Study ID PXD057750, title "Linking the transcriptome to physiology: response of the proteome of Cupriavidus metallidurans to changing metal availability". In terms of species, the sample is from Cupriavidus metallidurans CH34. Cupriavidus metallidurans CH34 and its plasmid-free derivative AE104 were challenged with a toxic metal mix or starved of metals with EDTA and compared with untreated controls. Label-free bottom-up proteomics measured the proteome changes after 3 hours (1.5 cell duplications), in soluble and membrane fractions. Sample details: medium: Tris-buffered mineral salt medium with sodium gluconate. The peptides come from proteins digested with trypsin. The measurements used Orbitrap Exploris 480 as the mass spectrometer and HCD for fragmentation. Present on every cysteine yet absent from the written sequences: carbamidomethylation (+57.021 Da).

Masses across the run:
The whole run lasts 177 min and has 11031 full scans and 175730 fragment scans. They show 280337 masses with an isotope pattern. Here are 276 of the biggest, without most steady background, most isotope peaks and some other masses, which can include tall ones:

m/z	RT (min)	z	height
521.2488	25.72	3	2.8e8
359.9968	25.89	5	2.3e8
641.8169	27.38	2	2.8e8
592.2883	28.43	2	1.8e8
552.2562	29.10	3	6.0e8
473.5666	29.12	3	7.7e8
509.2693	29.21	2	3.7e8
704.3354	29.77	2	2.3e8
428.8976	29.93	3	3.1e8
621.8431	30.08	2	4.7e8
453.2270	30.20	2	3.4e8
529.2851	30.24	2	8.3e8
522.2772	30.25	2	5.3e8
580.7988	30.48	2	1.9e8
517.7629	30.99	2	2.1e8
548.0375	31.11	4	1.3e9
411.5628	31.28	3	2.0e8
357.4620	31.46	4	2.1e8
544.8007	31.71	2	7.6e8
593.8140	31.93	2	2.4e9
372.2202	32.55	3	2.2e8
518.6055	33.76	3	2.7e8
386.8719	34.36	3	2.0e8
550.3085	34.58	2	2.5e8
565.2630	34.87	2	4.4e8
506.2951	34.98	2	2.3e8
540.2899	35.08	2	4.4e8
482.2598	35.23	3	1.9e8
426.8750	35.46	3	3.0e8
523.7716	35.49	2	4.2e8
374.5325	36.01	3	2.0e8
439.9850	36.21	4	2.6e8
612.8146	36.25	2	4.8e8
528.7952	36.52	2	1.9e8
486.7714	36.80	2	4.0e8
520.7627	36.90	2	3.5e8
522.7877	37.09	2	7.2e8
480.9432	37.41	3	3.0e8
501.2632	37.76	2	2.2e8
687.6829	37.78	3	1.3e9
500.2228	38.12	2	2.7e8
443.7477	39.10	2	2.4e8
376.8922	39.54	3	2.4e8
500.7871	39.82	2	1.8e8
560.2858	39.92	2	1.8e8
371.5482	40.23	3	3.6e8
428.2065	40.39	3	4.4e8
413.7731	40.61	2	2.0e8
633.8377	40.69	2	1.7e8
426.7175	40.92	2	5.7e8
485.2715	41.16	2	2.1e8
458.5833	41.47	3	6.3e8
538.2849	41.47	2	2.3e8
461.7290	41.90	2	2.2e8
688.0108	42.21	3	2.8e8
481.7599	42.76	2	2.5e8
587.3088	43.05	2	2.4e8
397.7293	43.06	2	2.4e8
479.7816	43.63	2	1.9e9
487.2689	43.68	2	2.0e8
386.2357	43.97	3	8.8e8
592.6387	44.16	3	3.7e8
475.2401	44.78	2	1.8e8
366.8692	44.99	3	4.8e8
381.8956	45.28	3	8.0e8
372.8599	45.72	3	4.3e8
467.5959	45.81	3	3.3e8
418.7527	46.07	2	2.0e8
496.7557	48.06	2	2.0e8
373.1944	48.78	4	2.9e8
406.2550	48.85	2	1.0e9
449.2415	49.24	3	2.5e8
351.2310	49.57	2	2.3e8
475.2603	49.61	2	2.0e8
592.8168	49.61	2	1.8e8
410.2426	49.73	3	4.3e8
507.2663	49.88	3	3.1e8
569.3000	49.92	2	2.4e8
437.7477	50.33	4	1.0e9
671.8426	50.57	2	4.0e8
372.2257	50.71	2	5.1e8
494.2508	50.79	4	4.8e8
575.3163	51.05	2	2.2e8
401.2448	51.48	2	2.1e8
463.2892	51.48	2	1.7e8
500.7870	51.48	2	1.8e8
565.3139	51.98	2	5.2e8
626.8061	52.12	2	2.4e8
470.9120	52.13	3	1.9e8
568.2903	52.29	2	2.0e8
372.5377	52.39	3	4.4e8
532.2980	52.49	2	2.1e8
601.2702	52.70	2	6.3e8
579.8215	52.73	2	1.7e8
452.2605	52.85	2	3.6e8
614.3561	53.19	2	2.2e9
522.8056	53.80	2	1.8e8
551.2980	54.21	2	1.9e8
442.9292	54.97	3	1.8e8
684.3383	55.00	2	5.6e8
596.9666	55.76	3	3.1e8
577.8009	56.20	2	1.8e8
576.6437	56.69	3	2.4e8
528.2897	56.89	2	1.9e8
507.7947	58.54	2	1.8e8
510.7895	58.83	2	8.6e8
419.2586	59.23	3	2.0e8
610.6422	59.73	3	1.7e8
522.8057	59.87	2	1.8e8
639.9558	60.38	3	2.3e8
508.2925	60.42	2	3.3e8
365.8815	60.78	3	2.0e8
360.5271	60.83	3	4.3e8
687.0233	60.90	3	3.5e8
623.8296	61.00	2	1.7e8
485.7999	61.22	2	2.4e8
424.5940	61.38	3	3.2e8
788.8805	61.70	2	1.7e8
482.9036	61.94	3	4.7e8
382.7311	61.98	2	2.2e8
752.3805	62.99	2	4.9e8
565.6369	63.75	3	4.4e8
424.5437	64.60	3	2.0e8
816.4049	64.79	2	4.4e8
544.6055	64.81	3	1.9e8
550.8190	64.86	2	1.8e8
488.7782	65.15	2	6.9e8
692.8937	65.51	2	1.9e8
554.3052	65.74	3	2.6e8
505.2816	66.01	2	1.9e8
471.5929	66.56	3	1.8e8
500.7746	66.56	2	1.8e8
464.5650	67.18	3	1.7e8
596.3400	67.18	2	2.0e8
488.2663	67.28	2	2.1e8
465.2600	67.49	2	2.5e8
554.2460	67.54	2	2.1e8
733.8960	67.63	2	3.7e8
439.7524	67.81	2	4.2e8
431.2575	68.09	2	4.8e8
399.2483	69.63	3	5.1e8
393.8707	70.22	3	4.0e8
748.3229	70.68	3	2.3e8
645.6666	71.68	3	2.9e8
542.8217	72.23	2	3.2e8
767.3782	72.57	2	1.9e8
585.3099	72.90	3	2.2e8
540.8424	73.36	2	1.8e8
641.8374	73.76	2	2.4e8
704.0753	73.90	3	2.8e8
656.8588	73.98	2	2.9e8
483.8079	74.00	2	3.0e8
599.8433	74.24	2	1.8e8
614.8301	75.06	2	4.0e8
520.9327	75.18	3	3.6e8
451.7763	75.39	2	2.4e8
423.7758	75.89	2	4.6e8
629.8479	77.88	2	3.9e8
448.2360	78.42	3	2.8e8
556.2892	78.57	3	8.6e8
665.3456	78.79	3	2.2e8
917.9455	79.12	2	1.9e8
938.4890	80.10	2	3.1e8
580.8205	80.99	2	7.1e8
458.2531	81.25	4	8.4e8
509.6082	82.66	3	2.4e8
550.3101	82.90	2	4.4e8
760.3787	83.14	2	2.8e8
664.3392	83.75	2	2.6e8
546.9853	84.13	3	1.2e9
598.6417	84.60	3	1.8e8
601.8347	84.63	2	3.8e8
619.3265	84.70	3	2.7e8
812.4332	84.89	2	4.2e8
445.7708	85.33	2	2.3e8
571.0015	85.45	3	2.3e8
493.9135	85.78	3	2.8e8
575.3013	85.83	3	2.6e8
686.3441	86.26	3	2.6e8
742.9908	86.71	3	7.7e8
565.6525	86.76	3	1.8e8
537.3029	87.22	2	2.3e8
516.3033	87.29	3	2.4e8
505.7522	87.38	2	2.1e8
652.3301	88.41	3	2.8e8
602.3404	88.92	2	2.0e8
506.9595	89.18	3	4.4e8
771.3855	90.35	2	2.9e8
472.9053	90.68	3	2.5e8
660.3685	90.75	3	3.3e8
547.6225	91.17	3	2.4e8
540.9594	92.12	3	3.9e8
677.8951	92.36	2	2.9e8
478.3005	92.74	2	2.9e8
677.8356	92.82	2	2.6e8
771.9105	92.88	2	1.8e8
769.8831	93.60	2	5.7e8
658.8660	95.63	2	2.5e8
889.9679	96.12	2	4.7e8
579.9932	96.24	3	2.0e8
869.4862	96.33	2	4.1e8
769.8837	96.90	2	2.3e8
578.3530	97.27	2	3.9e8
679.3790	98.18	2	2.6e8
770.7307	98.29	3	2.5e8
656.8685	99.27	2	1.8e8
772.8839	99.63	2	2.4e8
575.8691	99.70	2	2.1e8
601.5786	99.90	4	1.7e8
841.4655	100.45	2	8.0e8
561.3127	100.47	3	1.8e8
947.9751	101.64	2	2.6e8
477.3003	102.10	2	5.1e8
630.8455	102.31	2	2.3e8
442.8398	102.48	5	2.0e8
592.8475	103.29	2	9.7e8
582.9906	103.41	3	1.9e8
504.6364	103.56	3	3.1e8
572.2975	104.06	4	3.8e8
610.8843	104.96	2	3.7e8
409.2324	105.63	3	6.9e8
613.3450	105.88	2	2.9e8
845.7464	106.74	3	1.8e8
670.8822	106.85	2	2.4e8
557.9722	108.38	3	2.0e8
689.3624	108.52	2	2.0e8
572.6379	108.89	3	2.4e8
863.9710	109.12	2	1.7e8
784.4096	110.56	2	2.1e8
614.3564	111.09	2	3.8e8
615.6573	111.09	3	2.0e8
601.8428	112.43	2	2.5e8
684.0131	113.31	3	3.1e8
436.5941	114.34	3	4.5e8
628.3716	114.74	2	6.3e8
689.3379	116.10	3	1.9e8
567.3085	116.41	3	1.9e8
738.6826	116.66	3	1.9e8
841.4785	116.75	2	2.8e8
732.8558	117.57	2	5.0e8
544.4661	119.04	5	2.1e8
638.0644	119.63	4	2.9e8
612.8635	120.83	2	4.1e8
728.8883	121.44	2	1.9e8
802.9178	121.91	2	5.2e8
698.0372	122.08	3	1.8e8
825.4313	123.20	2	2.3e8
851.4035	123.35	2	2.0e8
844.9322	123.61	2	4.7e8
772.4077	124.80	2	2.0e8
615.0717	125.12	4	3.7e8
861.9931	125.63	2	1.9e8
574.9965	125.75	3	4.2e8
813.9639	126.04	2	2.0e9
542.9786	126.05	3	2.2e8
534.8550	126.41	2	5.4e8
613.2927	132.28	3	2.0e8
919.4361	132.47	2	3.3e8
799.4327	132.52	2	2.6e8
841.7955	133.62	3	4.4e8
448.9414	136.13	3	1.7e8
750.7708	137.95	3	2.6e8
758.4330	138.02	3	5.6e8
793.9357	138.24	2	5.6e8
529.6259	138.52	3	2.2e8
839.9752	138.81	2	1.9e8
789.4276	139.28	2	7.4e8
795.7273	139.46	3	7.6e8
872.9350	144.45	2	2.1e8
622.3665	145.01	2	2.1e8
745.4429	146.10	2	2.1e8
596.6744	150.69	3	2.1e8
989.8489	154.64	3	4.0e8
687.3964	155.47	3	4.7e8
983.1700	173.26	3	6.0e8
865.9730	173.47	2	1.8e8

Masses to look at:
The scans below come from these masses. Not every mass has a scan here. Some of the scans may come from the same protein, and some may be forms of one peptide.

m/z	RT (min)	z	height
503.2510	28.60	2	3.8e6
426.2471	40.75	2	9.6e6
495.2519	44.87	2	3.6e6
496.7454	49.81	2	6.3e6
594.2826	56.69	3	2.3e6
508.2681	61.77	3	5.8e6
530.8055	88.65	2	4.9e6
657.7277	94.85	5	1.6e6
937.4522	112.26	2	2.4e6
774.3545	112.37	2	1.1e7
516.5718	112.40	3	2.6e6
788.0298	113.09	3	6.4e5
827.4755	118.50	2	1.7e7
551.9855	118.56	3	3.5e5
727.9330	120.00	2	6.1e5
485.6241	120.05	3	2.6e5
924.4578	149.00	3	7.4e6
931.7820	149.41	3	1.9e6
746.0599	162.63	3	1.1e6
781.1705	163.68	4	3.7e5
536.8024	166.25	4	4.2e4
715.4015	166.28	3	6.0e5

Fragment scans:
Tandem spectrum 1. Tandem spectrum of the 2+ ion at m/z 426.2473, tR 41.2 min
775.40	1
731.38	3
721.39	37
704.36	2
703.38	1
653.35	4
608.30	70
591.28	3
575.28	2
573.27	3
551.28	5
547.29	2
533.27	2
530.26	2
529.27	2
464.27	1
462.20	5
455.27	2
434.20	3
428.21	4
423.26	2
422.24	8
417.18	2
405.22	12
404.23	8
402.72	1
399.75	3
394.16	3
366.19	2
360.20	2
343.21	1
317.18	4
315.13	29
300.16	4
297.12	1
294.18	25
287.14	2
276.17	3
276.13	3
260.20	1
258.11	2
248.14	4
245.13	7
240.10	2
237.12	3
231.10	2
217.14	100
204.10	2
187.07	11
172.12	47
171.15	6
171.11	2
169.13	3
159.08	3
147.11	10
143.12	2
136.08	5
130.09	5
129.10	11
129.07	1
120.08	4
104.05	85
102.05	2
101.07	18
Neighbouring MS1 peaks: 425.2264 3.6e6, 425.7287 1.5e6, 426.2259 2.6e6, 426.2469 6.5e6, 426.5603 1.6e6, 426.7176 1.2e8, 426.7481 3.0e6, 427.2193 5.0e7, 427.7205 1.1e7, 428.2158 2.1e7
Ion assignments:
- y1 +K, 147.11
- y2 +L, 260.20
- y3 +Y, 423.26
- y5 +TE, 653.35
- y1-H2O, 129.10
- y1-NH3, 130.09
- a2, 171.15
- Imm-E, 102.05
- Imm-Y, 136.08
Hits:
* VVTEYLK [strong]

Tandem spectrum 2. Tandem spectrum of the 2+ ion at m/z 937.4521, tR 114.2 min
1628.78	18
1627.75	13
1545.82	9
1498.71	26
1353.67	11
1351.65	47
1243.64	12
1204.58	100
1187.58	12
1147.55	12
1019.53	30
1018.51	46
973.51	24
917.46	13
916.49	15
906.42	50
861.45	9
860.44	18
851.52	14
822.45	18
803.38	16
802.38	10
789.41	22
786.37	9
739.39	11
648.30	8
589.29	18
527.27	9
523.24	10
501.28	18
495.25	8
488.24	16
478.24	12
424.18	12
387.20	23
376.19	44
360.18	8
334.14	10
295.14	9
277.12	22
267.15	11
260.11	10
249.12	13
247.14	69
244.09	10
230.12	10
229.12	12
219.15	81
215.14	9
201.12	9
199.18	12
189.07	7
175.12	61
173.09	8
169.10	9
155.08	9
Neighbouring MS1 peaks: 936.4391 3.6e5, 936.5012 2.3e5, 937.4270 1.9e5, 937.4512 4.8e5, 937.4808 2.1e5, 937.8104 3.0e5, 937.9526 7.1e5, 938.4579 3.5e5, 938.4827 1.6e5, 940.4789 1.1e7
Ion assignments:
- y1 +R, 175.12
- y3 +PD, 387.20
- y4 +T, 488.24
- y5 +T, 589.29
- y7 +SL, 789.41
- y8 +A, 860.44
- y10 +GT, 1018.51
- y11 +E, 1147.55
- y12 +G, 1204.58
- y13 +F, 1351.65
- y14 +F, 1498.71
- y15 +E, 1627.75
- b2 +FV, 247.14
- b3 +E, 376.19
- a2, 219.15
- internal TA-H2O, 155.08
- internal TA, 173.09
- internal SL, 201.12
- internal LT, 215.14
- internal VE, 229.12
- internal GEG, 244.09
- internal EF-CO, 249.12
- internal FF-CO, 267.15
- internal EF, 277.12
- internal FF, 295.14
- internal FGE, 334.14
- internal EFF, 424.18
Hits:
* FVEFFGEGTASLTTPDR [very strong]

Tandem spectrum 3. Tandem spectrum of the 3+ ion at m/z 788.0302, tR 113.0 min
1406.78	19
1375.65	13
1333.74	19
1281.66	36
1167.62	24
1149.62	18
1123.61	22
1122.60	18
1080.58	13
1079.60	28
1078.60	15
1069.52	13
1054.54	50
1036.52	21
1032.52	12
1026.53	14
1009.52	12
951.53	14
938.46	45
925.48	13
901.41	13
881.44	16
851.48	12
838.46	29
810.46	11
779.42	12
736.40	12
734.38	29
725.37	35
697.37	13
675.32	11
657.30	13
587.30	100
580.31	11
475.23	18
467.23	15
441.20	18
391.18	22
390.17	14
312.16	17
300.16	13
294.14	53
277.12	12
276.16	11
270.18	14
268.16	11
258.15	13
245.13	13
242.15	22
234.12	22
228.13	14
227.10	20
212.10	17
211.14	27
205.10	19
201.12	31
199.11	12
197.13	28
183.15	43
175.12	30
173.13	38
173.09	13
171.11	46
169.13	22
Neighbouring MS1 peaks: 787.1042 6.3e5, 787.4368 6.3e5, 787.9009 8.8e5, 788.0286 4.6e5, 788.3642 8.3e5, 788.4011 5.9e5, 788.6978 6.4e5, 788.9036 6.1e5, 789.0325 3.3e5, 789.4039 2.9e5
Ion assignments:
- y2 +EK, 276.16
- y3 +D, 391.18
- y5 +PV, 587.30
- y6 +F, 734.38
- y7 +F, 881.44
- y8 +G, 938.46
- y9 +M, 1069.52
- b2 +AT, 173.09
- b7, 675.32
- b9 +PE, 901.41
- y2-H2O, 258.15
- b3-H2O, 268.16
- b7-H2O, 657.30
- internal PVD, 312.16
- internal PEY, 390.17
- internal PVDE, 441.20
Hits:
* ATIGNM(+15.99)APEYGATMGFFPVDEK [strong]

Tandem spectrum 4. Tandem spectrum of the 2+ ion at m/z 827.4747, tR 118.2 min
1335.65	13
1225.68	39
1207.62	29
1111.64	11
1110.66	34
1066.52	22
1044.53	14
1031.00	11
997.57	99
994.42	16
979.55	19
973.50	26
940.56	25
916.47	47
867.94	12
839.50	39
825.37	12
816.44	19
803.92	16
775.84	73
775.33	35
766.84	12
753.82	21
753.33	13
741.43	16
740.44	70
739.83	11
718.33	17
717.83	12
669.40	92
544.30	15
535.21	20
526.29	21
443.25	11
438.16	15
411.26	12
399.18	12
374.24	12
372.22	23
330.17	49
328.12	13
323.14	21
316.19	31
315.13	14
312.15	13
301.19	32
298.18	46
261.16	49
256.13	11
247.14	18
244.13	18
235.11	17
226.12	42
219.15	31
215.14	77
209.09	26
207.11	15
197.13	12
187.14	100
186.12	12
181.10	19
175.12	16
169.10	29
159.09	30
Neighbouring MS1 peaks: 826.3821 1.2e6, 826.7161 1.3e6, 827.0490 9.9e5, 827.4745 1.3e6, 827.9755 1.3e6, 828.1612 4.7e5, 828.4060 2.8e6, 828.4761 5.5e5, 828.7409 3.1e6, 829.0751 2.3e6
Ion assignments:
- y3 +GPK, 301.19
- y4 +A, 372.22
- y7 +PSL, 669.40
- y8 +A, 740.44
- y9 +V, 839.50
- y10 +T, 940.56
- y11 +G, 997.57
- y12 +L, 1110.66
- y13 +D, 1225.68
- b2 +TL, 215.14
- b3 +T, 316.19
- b5 +LD, 544.30
- y11-H2O, 979.55
- b2-H2O, 197.13
- b3-H2O, 298.18
- b4-H2O, 411.26
- b5-H2O, 526.29
- a2, 187.14
- internal AP, 169.10
- internal AGP, 226.12
- internal APS, 256.13
- internal TLD-H2O, 312.15
- internal TLD, 330.17
- internal LTLD, 443.25
Hits:
* TLTLDLGTVAPSLAGPK [very strong]

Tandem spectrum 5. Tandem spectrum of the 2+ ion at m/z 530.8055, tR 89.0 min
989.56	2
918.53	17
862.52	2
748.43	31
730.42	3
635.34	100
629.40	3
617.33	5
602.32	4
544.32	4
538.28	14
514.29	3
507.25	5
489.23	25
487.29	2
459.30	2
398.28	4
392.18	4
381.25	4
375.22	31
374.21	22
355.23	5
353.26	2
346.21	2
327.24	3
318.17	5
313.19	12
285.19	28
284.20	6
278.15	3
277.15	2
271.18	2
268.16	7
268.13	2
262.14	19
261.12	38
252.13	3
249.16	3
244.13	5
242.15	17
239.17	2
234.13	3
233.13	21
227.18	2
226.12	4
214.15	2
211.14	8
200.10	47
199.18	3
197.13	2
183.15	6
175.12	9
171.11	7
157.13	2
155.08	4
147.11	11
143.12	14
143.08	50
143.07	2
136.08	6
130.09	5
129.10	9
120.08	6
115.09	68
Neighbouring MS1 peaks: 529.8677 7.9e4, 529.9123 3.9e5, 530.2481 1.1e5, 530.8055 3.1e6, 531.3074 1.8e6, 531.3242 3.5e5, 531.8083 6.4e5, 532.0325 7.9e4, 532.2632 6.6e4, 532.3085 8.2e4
Ion assignments:
- y1 +K, 147.11
- y2 +D, 262.14
- y3 +L, 375.22
- y4 +Y, 538.28
- y5 +P, 635.34
- y5^2, 318.17
- y6 +L, 748.43
- y8 +GL, 918.53
- y9 +A, 989.56
- b2 +AA, 143.08
- b3 +G, 200.10
- b4 +L, 313.19
- y1-H2O, 129.10
- y1-NH3, 130.09
- y2-H2O, 244.13
- y5-H2O, 617.33
- y6-H2O, 730.42
- a2, 115.09
- a4, 285.19
- internal GL-CO, 143.12
- internal GL, 171.11
- internal LP-CO, 183.15
- internal LL-CO, 199.18
- internal LP, 211.14
- internal LL, 227.18
- internal PY-CO, 233.13
- internal AGL, 242.15
- internal YL-CO, 249.16
- internal PY, 261.12
- internal YL, 277.15
- internal GLL, 284.20
- internal AGLL, 355.23
- internal LPY, 374.21
- internal GLLP, 381.25
- internal YLD, 392.18
- internal LLPY, 487.29
- internal PYLD, 489.23
- Imm-Y, 136.08
- internal PY-CO isotope, 234.13
Hits:
* AAGLLPYLDK [very strong]

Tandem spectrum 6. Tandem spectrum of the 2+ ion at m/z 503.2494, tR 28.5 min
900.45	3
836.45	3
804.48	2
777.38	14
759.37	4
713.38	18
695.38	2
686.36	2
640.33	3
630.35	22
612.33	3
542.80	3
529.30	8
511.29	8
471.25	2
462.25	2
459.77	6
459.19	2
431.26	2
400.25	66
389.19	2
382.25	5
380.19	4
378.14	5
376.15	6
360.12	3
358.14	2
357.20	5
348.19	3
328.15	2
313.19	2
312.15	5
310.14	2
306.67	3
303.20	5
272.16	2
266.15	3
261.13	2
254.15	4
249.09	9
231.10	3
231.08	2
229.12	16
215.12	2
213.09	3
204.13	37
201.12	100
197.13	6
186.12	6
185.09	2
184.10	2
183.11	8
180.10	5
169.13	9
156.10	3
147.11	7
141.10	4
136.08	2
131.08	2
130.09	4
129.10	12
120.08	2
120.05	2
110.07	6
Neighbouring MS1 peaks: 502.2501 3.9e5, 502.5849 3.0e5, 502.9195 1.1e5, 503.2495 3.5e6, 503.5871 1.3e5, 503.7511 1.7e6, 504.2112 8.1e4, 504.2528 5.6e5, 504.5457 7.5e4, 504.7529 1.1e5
Ion assignments:
- y1 +K, 147.11
- y2 +G, 204.13
- y3 +V, 303.20
- y4 +P, 400.25
- y5 +E, 529.30
- y6 +T, 630.35
- y7 +M(+15.99), 777.38
- y7^2, 389.19
- b2 +DL, 229.12
- b3 +M(+15.99), 376.15
- y1-H2O, 129.10
- y1-NH3, 130.09
- y2-H2O, 186.12
- y4-H2O, 382.25
- y5-H2O, 511.29
- y6-H2O, 612.33
- y6-H2O^2, 306.67
- y7-CH4SO, 713.38
- y7-H2O, 759.37
- y7-CH4SO^2, 357.20
- y7-H2O^2, 380.19
- b3-CH4SO, 312.15
- b3-H2O, 358.14
- b4-H2O, 459.19
- a2, 201.12
- parent-CH4SO^2, 471.25
- internal PV-CO, 169.13
- internal PV, 197.13
- internal TE-H2O, 213.09
- internal TE, 231.10
- internal M(+15.99)T, 249.09
- internal PVG, 254.15
- internal LM(+15.99), 261.13
- internal TEP-H2O, 310.14
- internal TEP, 328.15
- internal M(+15.99)TE-H2O, 360.12
- internal M(+15.99)TE, 378.14
Hits:
* DLM(+15.99)TEPVGK [very strong]

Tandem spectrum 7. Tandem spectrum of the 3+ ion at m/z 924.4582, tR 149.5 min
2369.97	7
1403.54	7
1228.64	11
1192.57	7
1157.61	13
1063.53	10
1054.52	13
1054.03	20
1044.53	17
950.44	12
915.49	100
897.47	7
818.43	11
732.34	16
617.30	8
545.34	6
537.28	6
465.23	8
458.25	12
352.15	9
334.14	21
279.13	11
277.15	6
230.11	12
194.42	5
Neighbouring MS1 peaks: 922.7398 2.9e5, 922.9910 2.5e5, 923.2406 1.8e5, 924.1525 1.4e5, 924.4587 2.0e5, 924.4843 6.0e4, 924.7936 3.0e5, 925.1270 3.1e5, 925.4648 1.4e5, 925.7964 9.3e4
Ion assignments:
- y5, 545.34
- y8 +SGE, 818.43
- y9 +P, 915.49
- y9^2, 458.25
- y10 +E, 1044.53
- y11 +L, 1157.61
- y12 +A, 1228.64
- y19^2, 1054.03
- b3 +STY, 352.15
- b4 +I, 465.23
- y9-H2O, 897.47
- b3-H2O, 334.14
- internal YI, 277.15
- internal PPFFQ, 617.30
- internal PPFFQD, 732.34
Hits:
* STYIAEPPFFQDFALEPSGEAVTVR [strong]

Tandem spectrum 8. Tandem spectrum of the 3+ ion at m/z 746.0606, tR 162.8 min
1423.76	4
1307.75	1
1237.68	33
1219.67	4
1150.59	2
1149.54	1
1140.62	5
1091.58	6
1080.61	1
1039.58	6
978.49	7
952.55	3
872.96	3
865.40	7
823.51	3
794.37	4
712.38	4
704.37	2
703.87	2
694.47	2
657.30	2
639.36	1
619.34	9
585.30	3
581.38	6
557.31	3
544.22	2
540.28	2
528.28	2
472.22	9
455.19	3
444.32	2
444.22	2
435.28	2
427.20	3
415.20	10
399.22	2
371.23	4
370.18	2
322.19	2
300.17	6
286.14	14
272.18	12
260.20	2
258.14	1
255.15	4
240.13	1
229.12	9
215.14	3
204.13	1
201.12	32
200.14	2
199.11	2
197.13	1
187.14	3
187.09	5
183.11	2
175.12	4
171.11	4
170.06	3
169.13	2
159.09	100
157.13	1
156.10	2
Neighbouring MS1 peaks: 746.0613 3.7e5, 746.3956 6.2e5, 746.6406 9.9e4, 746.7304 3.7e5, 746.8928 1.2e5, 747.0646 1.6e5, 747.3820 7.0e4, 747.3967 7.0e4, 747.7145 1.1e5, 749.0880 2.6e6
Ion assignments:
- y2 +LK, 260.20
- y3^2 +L, 187.14
- y4 +A, 444.32
- y5 +H, 581.38
- y7 +EI, 823.51
- y8 +E, 952.55
- y9 +S, 1039.58
- y10 +T, 1140.62
- y11 +P, 1237.68
- y11^2, 619.34
- y12 +W, 1423.76
- y12^2, 712.38
- b2 +DI, 229.12
- b3 +W, 415.20
- b4 +L, 528.28
- b5 +G, 585.30
- y11-H2O, 1219.67
- y12-NH3^2, 703.87
- a2, 201.12
- a5, 557.31
- internal LG, 171.11
- internal PT, 199.11
- internal IW-CO, 272.18
- internal LGD, 286.14
- internal IW, 300.17
- internal IHA, 322.19
- internal LGDI, 399.22
- internal WLGD, 472.22
- Imm-W, 159.09
- y12-NH3^2 isotope, 704.37
Hits:
* DIWLGDIWPTSEEIHALLK [very strong]

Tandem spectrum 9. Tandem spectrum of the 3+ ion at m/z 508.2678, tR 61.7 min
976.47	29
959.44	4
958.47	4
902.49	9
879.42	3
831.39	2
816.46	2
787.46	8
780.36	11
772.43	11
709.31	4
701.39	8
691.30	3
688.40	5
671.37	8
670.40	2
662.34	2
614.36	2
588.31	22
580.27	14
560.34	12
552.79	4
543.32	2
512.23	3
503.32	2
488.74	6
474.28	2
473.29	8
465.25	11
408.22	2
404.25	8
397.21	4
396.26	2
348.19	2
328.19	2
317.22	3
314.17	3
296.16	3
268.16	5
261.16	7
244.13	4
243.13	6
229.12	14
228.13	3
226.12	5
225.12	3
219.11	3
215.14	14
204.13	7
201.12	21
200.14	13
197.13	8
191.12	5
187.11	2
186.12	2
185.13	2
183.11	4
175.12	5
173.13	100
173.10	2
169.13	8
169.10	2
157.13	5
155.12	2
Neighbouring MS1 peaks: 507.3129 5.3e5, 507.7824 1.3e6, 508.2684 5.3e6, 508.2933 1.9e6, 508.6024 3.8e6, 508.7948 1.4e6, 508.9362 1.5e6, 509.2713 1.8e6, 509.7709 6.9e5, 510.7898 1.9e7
Ion assignments:
- y2 +NK, 261.16
- y3 +F, 408.22
- y4 +G, 465.25
- y5 +N(+0.98), 580.27
- y6 +E, 709.31
- y7 +A, 780.36
- y8 +V, 879.42
- y9 +P, 976.47
- y9^2, 488.74
- y10^2 +K, 552.79
- y11^2 +A, 588.31
- b2 +SL, 201.12
- b3 +F, 348.19
- y2-NH3, 244.13
- y6-H2O, 691.30
- y9-H2O, 958.47
- y9-NH3, 959.44
- b2-H2O, 183.11
- a2, 173.13
- internal PV-CO, 169.13
- internal FA-CO, 191.12
- internal PV, 197.13
- internal AK, 200.14
- internal FA, 219.11
- internal PVA, 268.16
- internal AKPV, 396.26
- internal PVAE, 397.21
- internal PVAEN(+0.98), 512.23
Hits:
* SLFAKPVAEN(+0.98)GFNK [very strong]

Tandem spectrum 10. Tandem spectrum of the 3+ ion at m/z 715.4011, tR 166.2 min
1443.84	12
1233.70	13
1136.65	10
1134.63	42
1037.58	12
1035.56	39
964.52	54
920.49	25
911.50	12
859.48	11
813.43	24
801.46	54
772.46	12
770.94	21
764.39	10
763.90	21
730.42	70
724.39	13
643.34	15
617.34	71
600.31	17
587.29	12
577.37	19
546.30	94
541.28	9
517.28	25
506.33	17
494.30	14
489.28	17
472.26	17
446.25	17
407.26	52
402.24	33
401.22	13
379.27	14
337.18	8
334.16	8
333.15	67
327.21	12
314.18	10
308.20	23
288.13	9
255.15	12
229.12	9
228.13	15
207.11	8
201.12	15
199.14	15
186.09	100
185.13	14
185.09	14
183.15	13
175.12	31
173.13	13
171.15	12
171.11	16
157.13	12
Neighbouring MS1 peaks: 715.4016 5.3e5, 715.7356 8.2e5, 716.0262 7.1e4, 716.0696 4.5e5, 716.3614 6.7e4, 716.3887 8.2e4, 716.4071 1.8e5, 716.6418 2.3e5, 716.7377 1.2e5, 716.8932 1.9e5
Ion assignments:
- y1 +R, 175.12
- y4 +NVT, 489.28
- y5 +G, 546.30
- y6 +A, 617.34
- y7 +I, 730.42
- y8 +A, 801.46
- y9 +Y, 964.52
- y10 +A, 1035.56
- y11 +V, 1134.63
- y12 +V, 1233.70
- y14 +PL, 1443.84
- y15^2 +P, 770.94
- b2 +AN, 186.09
- b3 +F, 333.15
- b5 +LA, 517.28
- b9, 911.50
- y4-NH3, 472.26
- y6-NH3, 600.31
- b6-NH3, 587.29
- internal LA-CO, 157.13
- internal VA, 171.11
- internal VV-CO, 171.15
- internal VT-CO, 173.13
- internal SP, 185.09
- internal LA, 185.13
- internal VV, 199.14
- internal VT, 201.12
- internal PPL, 308.20
- internal PPLV, 407.26
- internal PPLVV, 506.33
- internal PPLVVA, 577.37
Hits:
* ANFLASPPLVVAYAIAGNVTR [very strong]

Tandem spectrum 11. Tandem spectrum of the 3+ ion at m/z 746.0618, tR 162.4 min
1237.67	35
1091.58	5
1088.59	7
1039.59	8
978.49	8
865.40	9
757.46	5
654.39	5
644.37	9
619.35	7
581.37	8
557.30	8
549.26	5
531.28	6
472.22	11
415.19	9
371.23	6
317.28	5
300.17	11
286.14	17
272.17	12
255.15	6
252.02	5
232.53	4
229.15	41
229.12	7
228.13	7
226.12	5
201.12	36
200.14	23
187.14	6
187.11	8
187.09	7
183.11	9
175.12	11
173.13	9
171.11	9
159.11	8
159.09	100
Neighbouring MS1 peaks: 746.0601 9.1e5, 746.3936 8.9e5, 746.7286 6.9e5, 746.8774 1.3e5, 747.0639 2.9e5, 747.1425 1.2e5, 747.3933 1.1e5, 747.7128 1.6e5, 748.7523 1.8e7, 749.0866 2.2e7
The same precursor as scan 8 and at about the same time. The peaks in common include that scan's b2, b3, y3^2, y5, y9, y11 and y11^2.
Ion assignments:
- y3^2 +LLK, 187.14
- y5 +HA, 581.37
- y9, 1039.59
- y11 +PT, 1237.67
- y11^2, 619.35
- b2 +DI, 229.12
- b3 +W, 415.19
- a2, 201.12
- internal LG, 171.11
- internal IW-CO, 272.17
- internal LGD, 286.14
- internal IW, 300.17
- internal WLGD, 472.22
- Imm-W, 159.09
Hits:
* DIWLGDIWPTSEEIHALLK [strong]

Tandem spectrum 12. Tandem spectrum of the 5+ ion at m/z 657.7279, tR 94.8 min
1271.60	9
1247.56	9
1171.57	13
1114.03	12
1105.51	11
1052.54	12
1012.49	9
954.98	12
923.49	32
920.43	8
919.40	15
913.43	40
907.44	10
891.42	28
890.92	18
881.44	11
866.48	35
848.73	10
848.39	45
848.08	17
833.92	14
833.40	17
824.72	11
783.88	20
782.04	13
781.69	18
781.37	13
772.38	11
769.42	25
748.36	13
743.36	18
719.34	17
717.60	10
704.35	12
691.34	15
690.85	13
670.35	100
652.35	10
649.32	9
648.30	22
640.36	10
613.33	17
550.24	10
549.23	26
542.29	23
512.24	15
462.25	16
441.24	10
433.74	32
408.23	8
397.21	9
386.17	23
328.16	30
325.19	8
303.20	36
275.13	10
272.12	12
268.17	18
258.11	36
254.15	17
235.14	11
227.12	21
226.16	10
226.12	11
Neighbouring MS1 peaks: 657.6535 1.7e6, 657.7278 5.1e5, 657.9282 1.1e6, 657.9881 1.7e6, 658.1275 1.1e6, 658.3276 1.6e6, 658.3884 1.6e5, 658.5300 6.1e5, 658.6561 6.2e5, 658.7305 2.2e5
Ion assignments:
- y3 +GVK, 303.20
- y7, 704.35
- y12^2, 690.85
- y13^2 +D, 748.36
- y14^2 +A, 783.88
- y15^2 +V, 833.40
- y16^2 +D, 890.92
- y17^2 +K, 954.98
- y20^2 +GFN, 1114.03
- y21^2 +N(+0.98), 1171.57
- y21^3, 781.37
- y23^2 +AE, 1271.60
- y23^3, 848.08
- y25^3 +PV, 913.43
- y20-NH3^2, 1105.51
- internal PVA, 268.17
- internal DGV, 272.12
- internal PVAE, 397.21
- internal PVAEN(+0.98), 512.24
- y16^2 isotope, 891.42
Hits:
* SLFAKPVAEN(+0.98)GFNKDVADLDREYTNADGVK [moderate]
* SLFAKPVAENGFN(+0.98)KDVADLDREYTNADGVK [very weak]

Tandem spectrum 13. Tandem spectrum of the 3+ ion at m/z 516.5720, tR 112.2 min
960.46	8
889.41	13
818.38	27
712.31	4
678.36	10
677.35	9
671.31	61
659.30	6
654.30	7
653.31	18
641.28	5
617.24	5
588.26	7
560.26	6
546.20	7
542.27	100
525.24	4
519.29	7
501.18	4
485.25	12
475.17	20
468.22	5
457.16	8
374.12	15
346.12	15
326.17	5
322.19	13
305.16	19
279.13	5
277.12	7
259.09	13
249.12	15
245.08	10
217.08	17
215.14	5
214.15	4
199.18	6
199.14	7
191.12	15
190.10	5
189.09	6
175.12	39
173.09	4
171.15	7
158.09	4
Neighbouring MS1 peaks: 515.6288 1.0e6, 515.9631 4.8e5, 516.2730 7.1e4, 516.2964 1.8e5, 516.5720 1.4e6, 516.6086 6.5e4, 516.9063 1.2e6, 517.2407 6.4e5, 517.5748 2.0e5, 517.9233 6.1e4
Ion assignments:
- y1 +R, 175.12
- y2 +F, 322.19
- y3 +Y, 485.25
- y4 +G, 542.27
- y5 +E, 671.31
- y6 +F, 818.38
- y7 +A, 889.41
- y8 +A, 960.46
- b2 +TD, 217.08
- b3 +E, 346.12
- b4 +E, 475.17
- b5 +I, 588.26
- b6 +A, 659.30
- y1-NH3, 158.09
- y2-NH3, 305.16
- y3-NH3, 468.22
- y4-NH3, 525.24
- y5-H2O, 653.31
- b4-H2O, 457.16
- b6-H2O, 641.28
- b7-H2O, 712.31
- a2, 189.09
- internal DE, 245.08
- internal FE-CO, 249.12
- internal EE, 259.09
- internal FE, 277.12
- internal DEE, 374.12
Hits:
* TDEEIAAFEGYFR [very strong]

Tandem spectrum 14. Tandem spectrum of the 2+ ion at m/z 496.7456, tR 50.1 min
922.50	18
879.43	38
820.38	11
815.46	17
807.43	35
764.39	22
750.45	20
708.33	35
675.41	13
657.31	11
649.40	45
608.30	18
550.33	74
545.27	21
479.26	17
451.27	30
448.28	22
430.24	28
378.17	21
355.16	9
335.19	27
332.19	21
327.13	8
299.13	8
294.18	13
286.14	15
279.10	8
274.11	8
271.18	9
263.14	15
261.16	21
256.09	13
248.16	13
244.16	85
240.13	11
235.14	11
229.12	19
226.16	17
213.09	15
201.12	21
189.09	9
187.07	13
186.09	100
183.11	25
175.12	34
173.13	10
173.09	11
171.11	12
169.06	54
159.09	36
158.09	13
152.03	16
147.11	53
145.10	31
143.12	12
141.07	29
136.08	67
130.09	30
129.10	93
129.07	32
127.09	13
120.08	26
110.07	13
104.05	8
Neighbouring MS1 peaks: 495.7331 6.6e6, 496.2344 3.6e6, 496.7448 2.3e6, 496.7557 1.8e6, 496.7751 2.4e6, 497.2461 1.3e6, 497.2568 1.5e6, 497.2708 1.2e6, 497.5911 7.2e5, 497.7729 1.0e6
Ion assignments:
- y1 +K, 147.11
- y2 +P, 244.16
- y3 +W, 430.24
- y4 +D, 545.27
- y5 +Y, 708.33
- b2 +GQ, 186.09
- y1-H2O, 129.10
- y1-NH3, 130.09
- y2-H2O, 226.16
- b2-NH3, 169.06
- a2, 158.09
- internal VYD, 378.17
- Imm-Y, 136.08
- Imm-W, 159.09
Hits:
* GQVYDWPK [very strong]
Probably co-isolated: IDGVEFAGGK (2+, m/z 496.76): b2 229.12, y3 261.16, b3 286.14, y4 332.19, y5 479.26, y6 608.30, y8 764.39

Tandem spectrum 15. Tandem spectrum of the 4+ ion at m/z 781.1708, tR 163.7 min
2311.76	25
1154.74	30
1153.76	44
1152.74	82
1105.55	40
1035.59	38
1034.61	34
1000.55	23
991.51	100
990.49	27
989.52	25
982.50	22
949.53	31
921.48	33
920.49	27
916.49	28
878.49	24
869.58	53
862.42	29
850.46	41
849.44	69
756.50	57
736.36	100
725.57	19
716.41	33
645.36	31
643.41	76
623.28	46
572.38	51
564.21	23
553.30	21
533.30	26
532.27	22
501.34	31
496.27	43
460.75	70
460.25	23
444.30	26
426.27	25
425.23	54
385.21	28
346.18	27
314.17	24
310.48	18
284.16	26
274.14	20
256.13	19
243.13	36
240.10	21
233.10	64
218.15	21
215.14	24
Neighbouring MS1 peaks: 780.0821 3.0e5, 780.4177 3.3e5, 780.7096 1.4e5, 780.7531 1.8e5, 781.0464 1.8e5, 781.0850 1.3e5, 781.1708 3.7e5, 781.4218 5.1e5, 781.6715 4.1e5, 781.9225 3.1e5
Ion assignments:
- y2 +AK, 218.15
- y5 +GLL, 501.34
- y6 +A, 572.38
- y7 +A, 643.41
- y8 +L, 756.50
- y9 +L, 869.58
- y12 +PSV, 1152.74
- b6, 623.28
- b7 +L, 736.36
- b8 +I, 849.44
- b8^2, 425.23
- b9 +A, 920.49
- b9^2, 460.75
- b10 +A, 991.51
- b10^2, 496.27
- internal IT, 215.14
- internal PSV, 284.16
- internal GDVL, 385.21
Hits:
* VHN(+0.98)GDVLIAAITSCTNTSNPSVLLAAGLLAK [moderate]

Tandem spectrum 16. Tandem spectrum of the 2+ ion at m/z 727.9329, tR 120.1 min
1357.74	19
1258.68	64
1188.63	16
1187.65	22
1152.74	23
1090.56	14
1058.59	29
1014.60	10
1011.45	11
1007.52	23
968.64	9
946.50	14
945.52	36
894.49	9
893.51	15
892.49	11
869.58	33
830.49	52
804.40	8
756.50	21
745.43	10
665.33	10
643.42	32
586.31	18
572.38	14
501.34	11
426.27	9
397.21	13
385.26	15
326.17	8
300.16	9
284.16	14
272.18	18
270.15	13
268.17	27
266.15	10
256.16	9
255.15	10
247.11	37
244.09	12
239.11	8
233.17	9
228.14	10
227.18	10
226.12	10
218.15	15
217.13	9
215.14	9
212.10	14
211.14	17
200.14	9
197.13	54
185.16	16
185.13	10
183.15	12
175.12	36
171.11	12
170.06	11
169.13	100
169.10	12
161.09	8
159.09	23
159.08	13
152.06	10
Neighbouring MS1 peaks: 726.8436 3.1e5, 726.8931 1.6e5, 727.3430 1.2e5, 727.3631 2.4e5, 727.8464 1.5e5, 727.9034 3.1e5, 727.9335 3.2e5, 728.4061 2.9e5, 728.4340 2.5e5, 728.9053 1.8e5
Ion assignments:
- y2 +AK, 218.15
- y5 +GLL, 501.34
- y6 +A, 572.38
- y7 +A, 643.42
- y8 +L, 756.50
- y9 +L, 869.58
- y10 +V, 968.64
- y12 +PS, 1152.74
- y2-H2O, 200.14
- a2, 161.09
Hits:
* TSNPSVLLAAGLLAK [strong]

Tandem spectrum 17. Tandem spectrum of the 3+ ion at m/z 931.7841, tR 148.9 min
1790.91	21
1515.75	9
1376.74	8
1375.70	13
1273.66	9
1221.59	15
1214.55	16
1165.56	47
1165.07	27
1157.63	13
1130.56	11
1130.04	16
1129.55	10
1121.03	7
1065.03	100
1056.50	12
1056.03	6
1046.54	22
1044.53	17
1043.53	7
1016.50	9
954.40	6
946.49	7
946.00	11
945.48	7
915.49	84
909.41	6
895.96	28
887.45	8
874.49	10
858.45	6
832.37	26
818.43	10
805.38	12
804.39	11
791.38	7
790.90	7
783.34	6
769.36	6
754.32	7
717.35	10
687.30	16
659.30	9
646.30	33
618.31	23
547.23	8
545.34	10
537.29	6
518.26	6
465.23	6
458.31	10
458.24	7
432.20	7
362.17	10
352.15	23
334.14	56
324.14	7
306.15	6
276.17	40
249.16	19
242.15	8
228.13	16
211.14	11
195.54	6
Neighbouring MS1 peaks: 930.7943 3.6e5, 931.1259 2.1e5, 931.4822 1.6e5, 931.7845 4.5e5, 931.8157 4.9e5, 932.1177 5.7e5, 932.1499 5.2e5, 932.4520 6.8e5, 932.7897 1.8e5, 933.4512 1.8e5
Ion assignments:
- y5, 545.34
- y8 +SGE, 818.43
- y9 +P, 915.49
- y9^2, 458.24
- y10 +E, 1044.53
- y11 +L, 1157.63
- y13 +FA, 1375.70
- y18^2, 1016.50
- y19^2 +P, 1065.03
- y20^2 +E, 1129.55
- y21^2 +A, 1165.07
- y22^2 +I, 1221.59
- b3 +STY, 352.15
- b4 +I, 465.23
- y19-H2O^2, 1056.03
- y19-NH3^2, 1056.50
- y20-NH3^2, 1121.03
- b3-H2O, 334.14
- b5-H2O, 518.26
- y20^2 isotope, 1130.04
Hits:
* STYIAEPPFFQDFALEPSGEAVTVR plus a sodium ion in place of a proton (+21.982 Da), site not determined [weak]

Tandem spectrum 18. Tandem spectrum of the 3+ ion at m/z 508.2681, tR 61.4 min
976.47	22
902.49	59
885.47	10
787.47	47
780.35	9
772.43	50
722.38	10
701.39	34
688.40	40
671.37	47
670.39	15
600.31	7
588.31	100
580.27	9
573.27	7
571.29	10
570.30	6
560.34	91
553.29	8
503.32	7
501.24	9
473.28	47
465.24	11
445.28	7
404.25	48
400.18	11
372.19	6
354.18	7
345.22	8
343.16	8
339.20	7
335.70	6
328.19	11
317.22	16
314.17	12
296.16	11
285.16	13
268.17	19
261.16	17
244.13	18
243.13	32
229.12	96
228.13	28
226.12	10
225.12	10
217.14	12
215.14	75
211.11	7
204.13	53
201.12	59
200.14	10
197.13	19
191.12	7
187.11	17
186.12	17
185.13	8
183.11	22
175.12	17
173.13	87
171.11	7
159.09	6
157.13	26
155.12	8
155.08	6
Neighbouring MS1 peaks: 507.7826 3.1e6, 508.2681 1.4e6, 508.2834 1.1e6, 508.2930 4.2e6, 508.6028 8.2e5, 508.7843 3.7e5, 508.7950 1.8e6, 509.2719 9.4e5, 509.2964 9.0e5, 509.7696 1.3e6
The same precursor as scan 9 and at about the same time. The peaks in common include that scan's b2, y2, y4, y5, y7, y9 and y11^2.
Ion assignments:
- y2 +NK, 261.16
- y4 +GF, 465.24
- y5 +N(+0.98), 580.27
- y7 +AE, 780.35
- y9 +PV, 976.47
- y11^2 +AK, 588.31
- b2 +SL, 201.12
- y2-NH3, 244.13
- b2-H2O, 183.11
- a2, 173.13
- internal PVA, 268.17
Hits:
* SLFAKPVAEN(+0.98)GFNK [very strong]

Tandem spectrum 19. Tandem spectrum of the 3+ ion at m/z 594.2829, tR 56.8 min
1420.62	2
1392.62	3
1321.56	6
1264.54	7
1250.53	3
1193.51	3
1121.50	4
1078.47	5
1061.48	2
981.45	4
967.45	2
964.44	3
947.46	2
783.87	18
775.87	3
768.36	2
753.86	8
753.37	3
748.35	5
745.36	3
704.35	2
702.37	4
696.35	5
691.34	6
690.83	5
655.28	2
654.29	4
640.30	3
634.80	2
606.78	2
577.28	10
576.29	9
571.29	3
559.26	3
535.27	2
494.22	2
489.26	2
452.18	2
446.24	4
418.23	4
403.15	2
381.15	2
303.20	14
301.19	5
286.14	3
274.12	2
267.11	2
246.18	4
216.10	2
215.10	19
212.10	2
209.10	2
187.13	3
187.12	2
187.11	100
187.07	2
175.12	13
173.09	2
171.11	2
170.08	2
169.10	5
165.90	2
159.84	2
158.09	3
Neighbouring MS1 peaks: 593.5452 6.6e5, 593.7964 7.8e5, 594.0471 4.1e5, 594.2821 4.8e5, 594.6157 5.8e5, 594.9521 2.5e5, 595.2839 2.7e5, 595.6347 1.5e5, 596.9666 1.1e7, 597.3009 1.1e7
Ion assignments:
- y2 +VK, 246.18
- y3 +G, 303.20
- y4 +D, 418.23
- y5 +A, 489.26
- y7 +TN, 704.35
- y12^2, 690.83
- y13^2 +D, 748.35
- y14^2 +A, 783.87
- b2 +DV, 215.10
- a2, 187.11
- internal VA, 171.11
- internal TN, 216.10
- y12^2 isotope, 691.34
Hits:
* DVADLDREYTNADGVK [very strong]

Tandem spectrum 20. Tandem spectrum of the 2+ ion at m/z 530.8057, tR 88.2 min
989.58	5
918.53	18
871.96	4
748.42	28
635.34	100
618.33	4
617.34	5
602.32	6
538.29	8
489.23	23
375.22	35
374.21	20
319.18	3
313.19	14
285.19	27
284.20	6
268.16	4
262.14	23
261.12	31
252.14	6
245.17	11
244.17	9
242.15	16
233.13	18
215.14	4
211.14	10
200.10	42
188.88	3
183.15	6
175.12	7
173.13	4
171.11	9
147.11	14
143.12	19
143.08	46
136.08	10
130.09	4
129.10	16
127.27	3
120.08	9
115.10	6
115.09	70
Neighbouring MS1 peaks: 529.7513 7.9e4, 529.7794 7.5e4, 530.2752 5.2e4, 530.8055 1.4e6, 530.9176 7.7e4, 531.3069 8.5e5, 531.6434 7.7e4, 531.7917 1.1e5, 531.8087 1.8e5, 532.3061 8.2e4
The same precursor as scan 5. Recurring here: that scan's b4, y1, y2, y3, y4, y5, y6 and y8.
Ion assignments:
- y1 +K, 147.11
- y2 +D, 262.14
- y3 +L, 375.22
- y4 +Y, 538.29
- y5 +P, 635.34
- y6 +L, 748.42
- y8 +GL, 918.53
- b2 +AA, 143.08
- b3 +G, 200.10
- b4 +L, 313.19
- y1-H2O, 129.10
- y1-NH3, 130.09
- a2, 115.09
- a4, 285.19
- internal GL-CO, 143.12
- internal GL, 171.11
- internal LP-CO, 183.15
- internal LP, 211.14
- internal PY-CO, 233.13
- internal AGL, 242.15
- internal PY, 261.12
- internal GLL, 284.20
- internal LPY, 374.21
- internal PYLD, 489.23
- Imm-Y, 136.08
Hits:
* AAGLLPYLDK [very strong]

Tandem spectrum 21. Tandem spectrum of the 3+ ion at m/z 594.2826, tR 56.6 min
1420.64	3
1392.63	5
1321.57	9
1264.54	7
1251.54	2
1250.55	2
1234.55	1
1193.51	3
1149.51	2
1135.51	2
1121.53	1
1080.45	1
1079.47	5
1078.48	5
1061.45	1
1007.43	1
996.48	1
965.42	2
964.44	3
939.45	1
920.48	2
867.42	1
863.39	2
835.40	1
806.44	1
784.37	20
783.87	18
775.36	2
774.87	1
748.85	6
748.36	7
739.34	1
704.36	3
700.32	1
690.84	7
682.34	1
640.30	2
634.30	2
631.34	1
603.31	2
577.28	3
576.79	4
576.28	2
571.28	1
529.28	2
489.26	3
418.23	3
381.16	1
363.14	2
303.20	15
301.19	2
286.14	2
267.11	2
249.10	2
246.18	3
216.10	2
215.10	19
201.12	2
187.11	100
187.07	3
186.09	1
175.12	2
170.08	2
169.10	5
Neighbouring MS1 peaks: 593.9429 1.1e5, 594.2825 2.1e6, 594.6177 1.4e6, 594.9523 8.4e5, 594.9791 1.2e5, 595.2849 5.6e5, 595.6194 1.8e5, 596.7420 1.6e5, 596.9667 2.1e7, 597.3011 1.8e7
The same precursor as scan 19 and at about the same time. Recurring here: scan 19's y2, y3, y4, y5, y7, y12^2, y13^2 and y14^2.
Ion assignments:
- y2 +VK, 246.18
- y3 +G, 303.20
- y4 +D, 418.23
- y5 +A, 489.26
- y6 +N, 603.31
- y7 +T, 704.36
- y8 +Y, 867.42
- y10^2 +RE, 576.79
- y11^2 +D, 634.30
- y12^2 +L, 690.84
- y13^2 +D, 748.36
- y14^2 +A, 783.87
- b2 +DV, 215.10
- b3 +A, 286.14
- y11-NH3, 1250.55
- y13-H2O^2, 739.34
- y14-H2O^2, 774.87
- y14-NH3^2, 775.36
- a2, 187.11
- internal NA, 186.09
- internal AD, 187.07
- b2 isotope, 216.10
- y14^2 isotope, 784.37
Hits:
* DVADLDREYTNADGVK [very strong]

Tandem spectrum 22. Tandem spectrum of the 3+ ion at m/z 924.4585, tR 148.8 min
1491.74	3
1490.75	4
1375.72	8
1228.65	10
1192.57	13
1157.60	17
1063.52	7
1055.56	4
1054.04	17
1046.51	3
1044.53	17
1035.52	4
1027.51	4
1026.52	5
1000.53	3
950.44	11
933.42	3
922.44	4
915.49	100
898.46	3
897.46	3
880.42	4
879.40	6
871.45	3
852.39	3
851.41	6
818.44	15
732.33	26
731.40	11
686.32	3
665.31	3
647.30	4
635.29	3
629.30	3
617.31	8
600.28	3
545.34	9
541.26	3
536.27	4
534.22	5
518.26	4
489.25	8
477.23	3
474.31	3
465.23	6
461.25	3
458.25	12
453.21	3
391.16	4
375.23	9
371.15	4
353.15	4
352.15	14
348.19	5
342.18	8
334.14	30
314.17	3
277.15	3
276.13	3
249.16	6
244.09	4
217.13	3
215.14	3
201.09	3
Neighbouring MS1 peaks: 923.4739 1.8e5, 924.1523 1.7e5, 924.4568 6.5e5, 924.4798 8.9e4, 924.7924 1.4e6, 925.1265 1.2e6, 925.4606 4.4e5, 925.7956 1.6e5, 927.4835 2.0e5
Same precursor as scan 7. Shared peaks include scan 7's y5, y8, y9, y9^2, y10, y11, y12 and y19^2.
Ion assignments:
- y3 +TVR, 375.23
- y5 +AV, 545.34
- y7 +GE, 731.40
- y8 +S, 818.44
- y9 +P, 915.49
- y9^2, 458.25
- y10 +E, 1044.53
- y11 +L, 1157.60
- y12 +A, 1228.65
- y13 +F, 1375.72
- y14 +D, 1490.75
- y19^2, 1054.04
- b3 +STY, 352.15
- b4 +I, 465.23
- b5 +A, 536.27
- b6 +E, 665.31
- y9-NH3, 898.46
- y10-H2O, 1026.52
- y10-NH3, 1027.51
- b3-H2O, 334.14
- b5-H2O, 518.26
- b6-H2O, 647.30
- internal AE, 201.09
- internal QD, 244.09
- internal YI-CO, 249.16
- internal FQ, 276.13
- internal YI, 277.15
- internal IAE, 314.17
- internal PPF, 342.18
- internal YIA, 348.19
- internal EPSG, 371.15
- internal FQD, 391.16
- internal YIAE, 477.23
- internal PPFF, 489.25
- internal PSGEAV, 541.26
- internal PPFFQ, 617.31
- internal PPFFQD, 732.33
Hits:
* STYIAEPPFFQDFALEPSGEAVTVR [very strong]

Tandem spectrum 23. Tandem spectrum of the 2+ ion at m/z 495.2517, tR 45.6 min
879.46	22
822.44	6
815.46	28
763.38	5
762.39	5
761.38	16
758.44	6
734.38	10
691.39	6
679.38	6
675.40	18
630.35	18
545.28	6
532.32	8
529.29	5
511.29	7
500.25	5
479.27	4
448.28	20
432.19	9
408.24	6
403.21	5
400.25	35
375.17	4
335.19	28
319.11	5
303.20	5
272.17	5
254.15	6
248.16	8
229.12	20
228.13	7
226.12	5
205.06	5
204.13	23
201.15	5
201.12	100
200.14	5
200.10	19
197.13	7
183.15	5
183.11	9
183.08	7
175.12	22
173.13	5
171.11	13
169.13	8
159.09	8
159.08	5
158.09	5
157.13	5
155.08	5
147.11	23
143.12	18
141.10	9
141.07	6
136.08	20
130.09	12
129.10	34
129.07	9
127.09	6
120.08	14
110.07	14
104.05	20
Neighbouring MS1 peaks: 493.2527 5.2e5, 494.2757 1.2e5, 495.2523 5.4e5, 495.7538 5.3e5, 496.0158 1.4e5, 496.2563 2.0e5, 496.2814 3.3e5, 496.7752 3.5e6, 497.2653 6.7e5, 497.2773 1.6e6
Compared with scan 6, the neutral mass is about 16.00 Da lighter. Shared peaks include scan 6's b2, y1, y2, y3, y4, y5 and y6. Shifted by that mass: that scan's y7 to 761.38.
Ion assignments:
- y1 +K, 147.11
- y2 +G, 204.13
- y3 +V, 303.20
- y4 +P, 400.25
- y5 +E, 529.29
- y6 +T, 630.35
- y7 +M, 761.38
- b2 +DL, 229.12
- y1-H2O, 129.10
- y1-NH3, 130.09
- y5-H2O, 511.29
- a2, 201.12
- internal PVG, 254.15
- Imm-M, 104.05
Hits:
* DLMTEPVGK [very strong]

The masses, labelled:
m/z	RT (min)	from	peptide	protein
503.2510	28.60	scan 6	DLM(+15.99)TEPVGK	acnA2
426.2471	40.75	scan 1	VVTEYLK	acnA2
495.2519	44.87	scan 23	DLMTEPVGK	acnA2
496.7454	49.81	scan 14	GQVYDWPK	acnA2
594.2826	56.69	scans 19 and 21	DVADLDREYTNADGVK	acnA2
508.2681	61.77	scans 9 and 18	SLFAKPVAEN(+0.98)GFNK	acnA2
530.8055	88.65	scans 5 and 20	AAGLLPYLDK	acnA2
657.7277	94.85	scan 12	SLFAKPVAEN(+0.98)GFNKDVADLDREYTNADGVK (site uncertain)	acnA2
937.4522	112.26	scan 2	FVEFFGEGTASLTTPDR	acnA2
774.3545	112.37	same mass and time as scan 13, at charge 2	TDEEIAAFEGYFR	acnA2
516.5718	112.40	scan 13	TDEEIAAFEGYFR	acnA2
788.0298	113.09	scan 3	ATIGNM(+15.99)APEYGATMGFFPVDEK	acnA2
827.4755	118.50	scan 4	TLTLDLGTVAPSLAGPK	acnA2
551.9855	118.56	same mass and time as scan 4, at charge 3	TLTLDLGTVAPSLAGPK	acnA2
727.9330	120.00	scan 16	TSNPSVLLAAGLLAK	acnA2
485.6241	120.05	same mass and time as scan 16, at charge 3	TSNPSVLLAAGLLAK	acnA2
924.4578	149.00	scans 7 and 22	STYIAEPPFFQDFALEPSGEAVTVR	acnA2
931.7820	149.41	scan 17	STYIAEPPFFQDFALEPSGEAVTVR + a sodium ion in place of a proton (+21.982 Da) (site open) (only a guess)	acnA2, if the peptide is right
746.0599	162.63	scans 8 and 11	DIWLGDIWPTSEEIHALLK	acnA2
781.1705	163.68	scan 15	VHN(+0.98)GDVLIAAITSCTNTSNPSVLLAAGLLAK (uncertain)	acnA2, if the peptide is right
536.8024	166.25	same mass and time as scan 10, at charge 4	ANFLASPPLVVAYAIAGNVTR	acnA2
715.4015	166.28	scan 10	ANFLASPPLVVAYAIAGNVTR	acnA2

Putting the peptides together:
- Scans 1, 2, 3, 4, 5, 6, 7, 8, 9, 10, 11, 12, 13, 14, 16, 18, 19, 20, 21, 22 and 23: 15 peptides of Aconitate hydratase (acnA2, Q1LKF7). These scans cover residues 281-319, 330-342, 360-376, 393-422, 439-453, 476-492, 547-576, 582-600 and 630-662 of its 901 residues. Scans 15 and 17 may belong here too.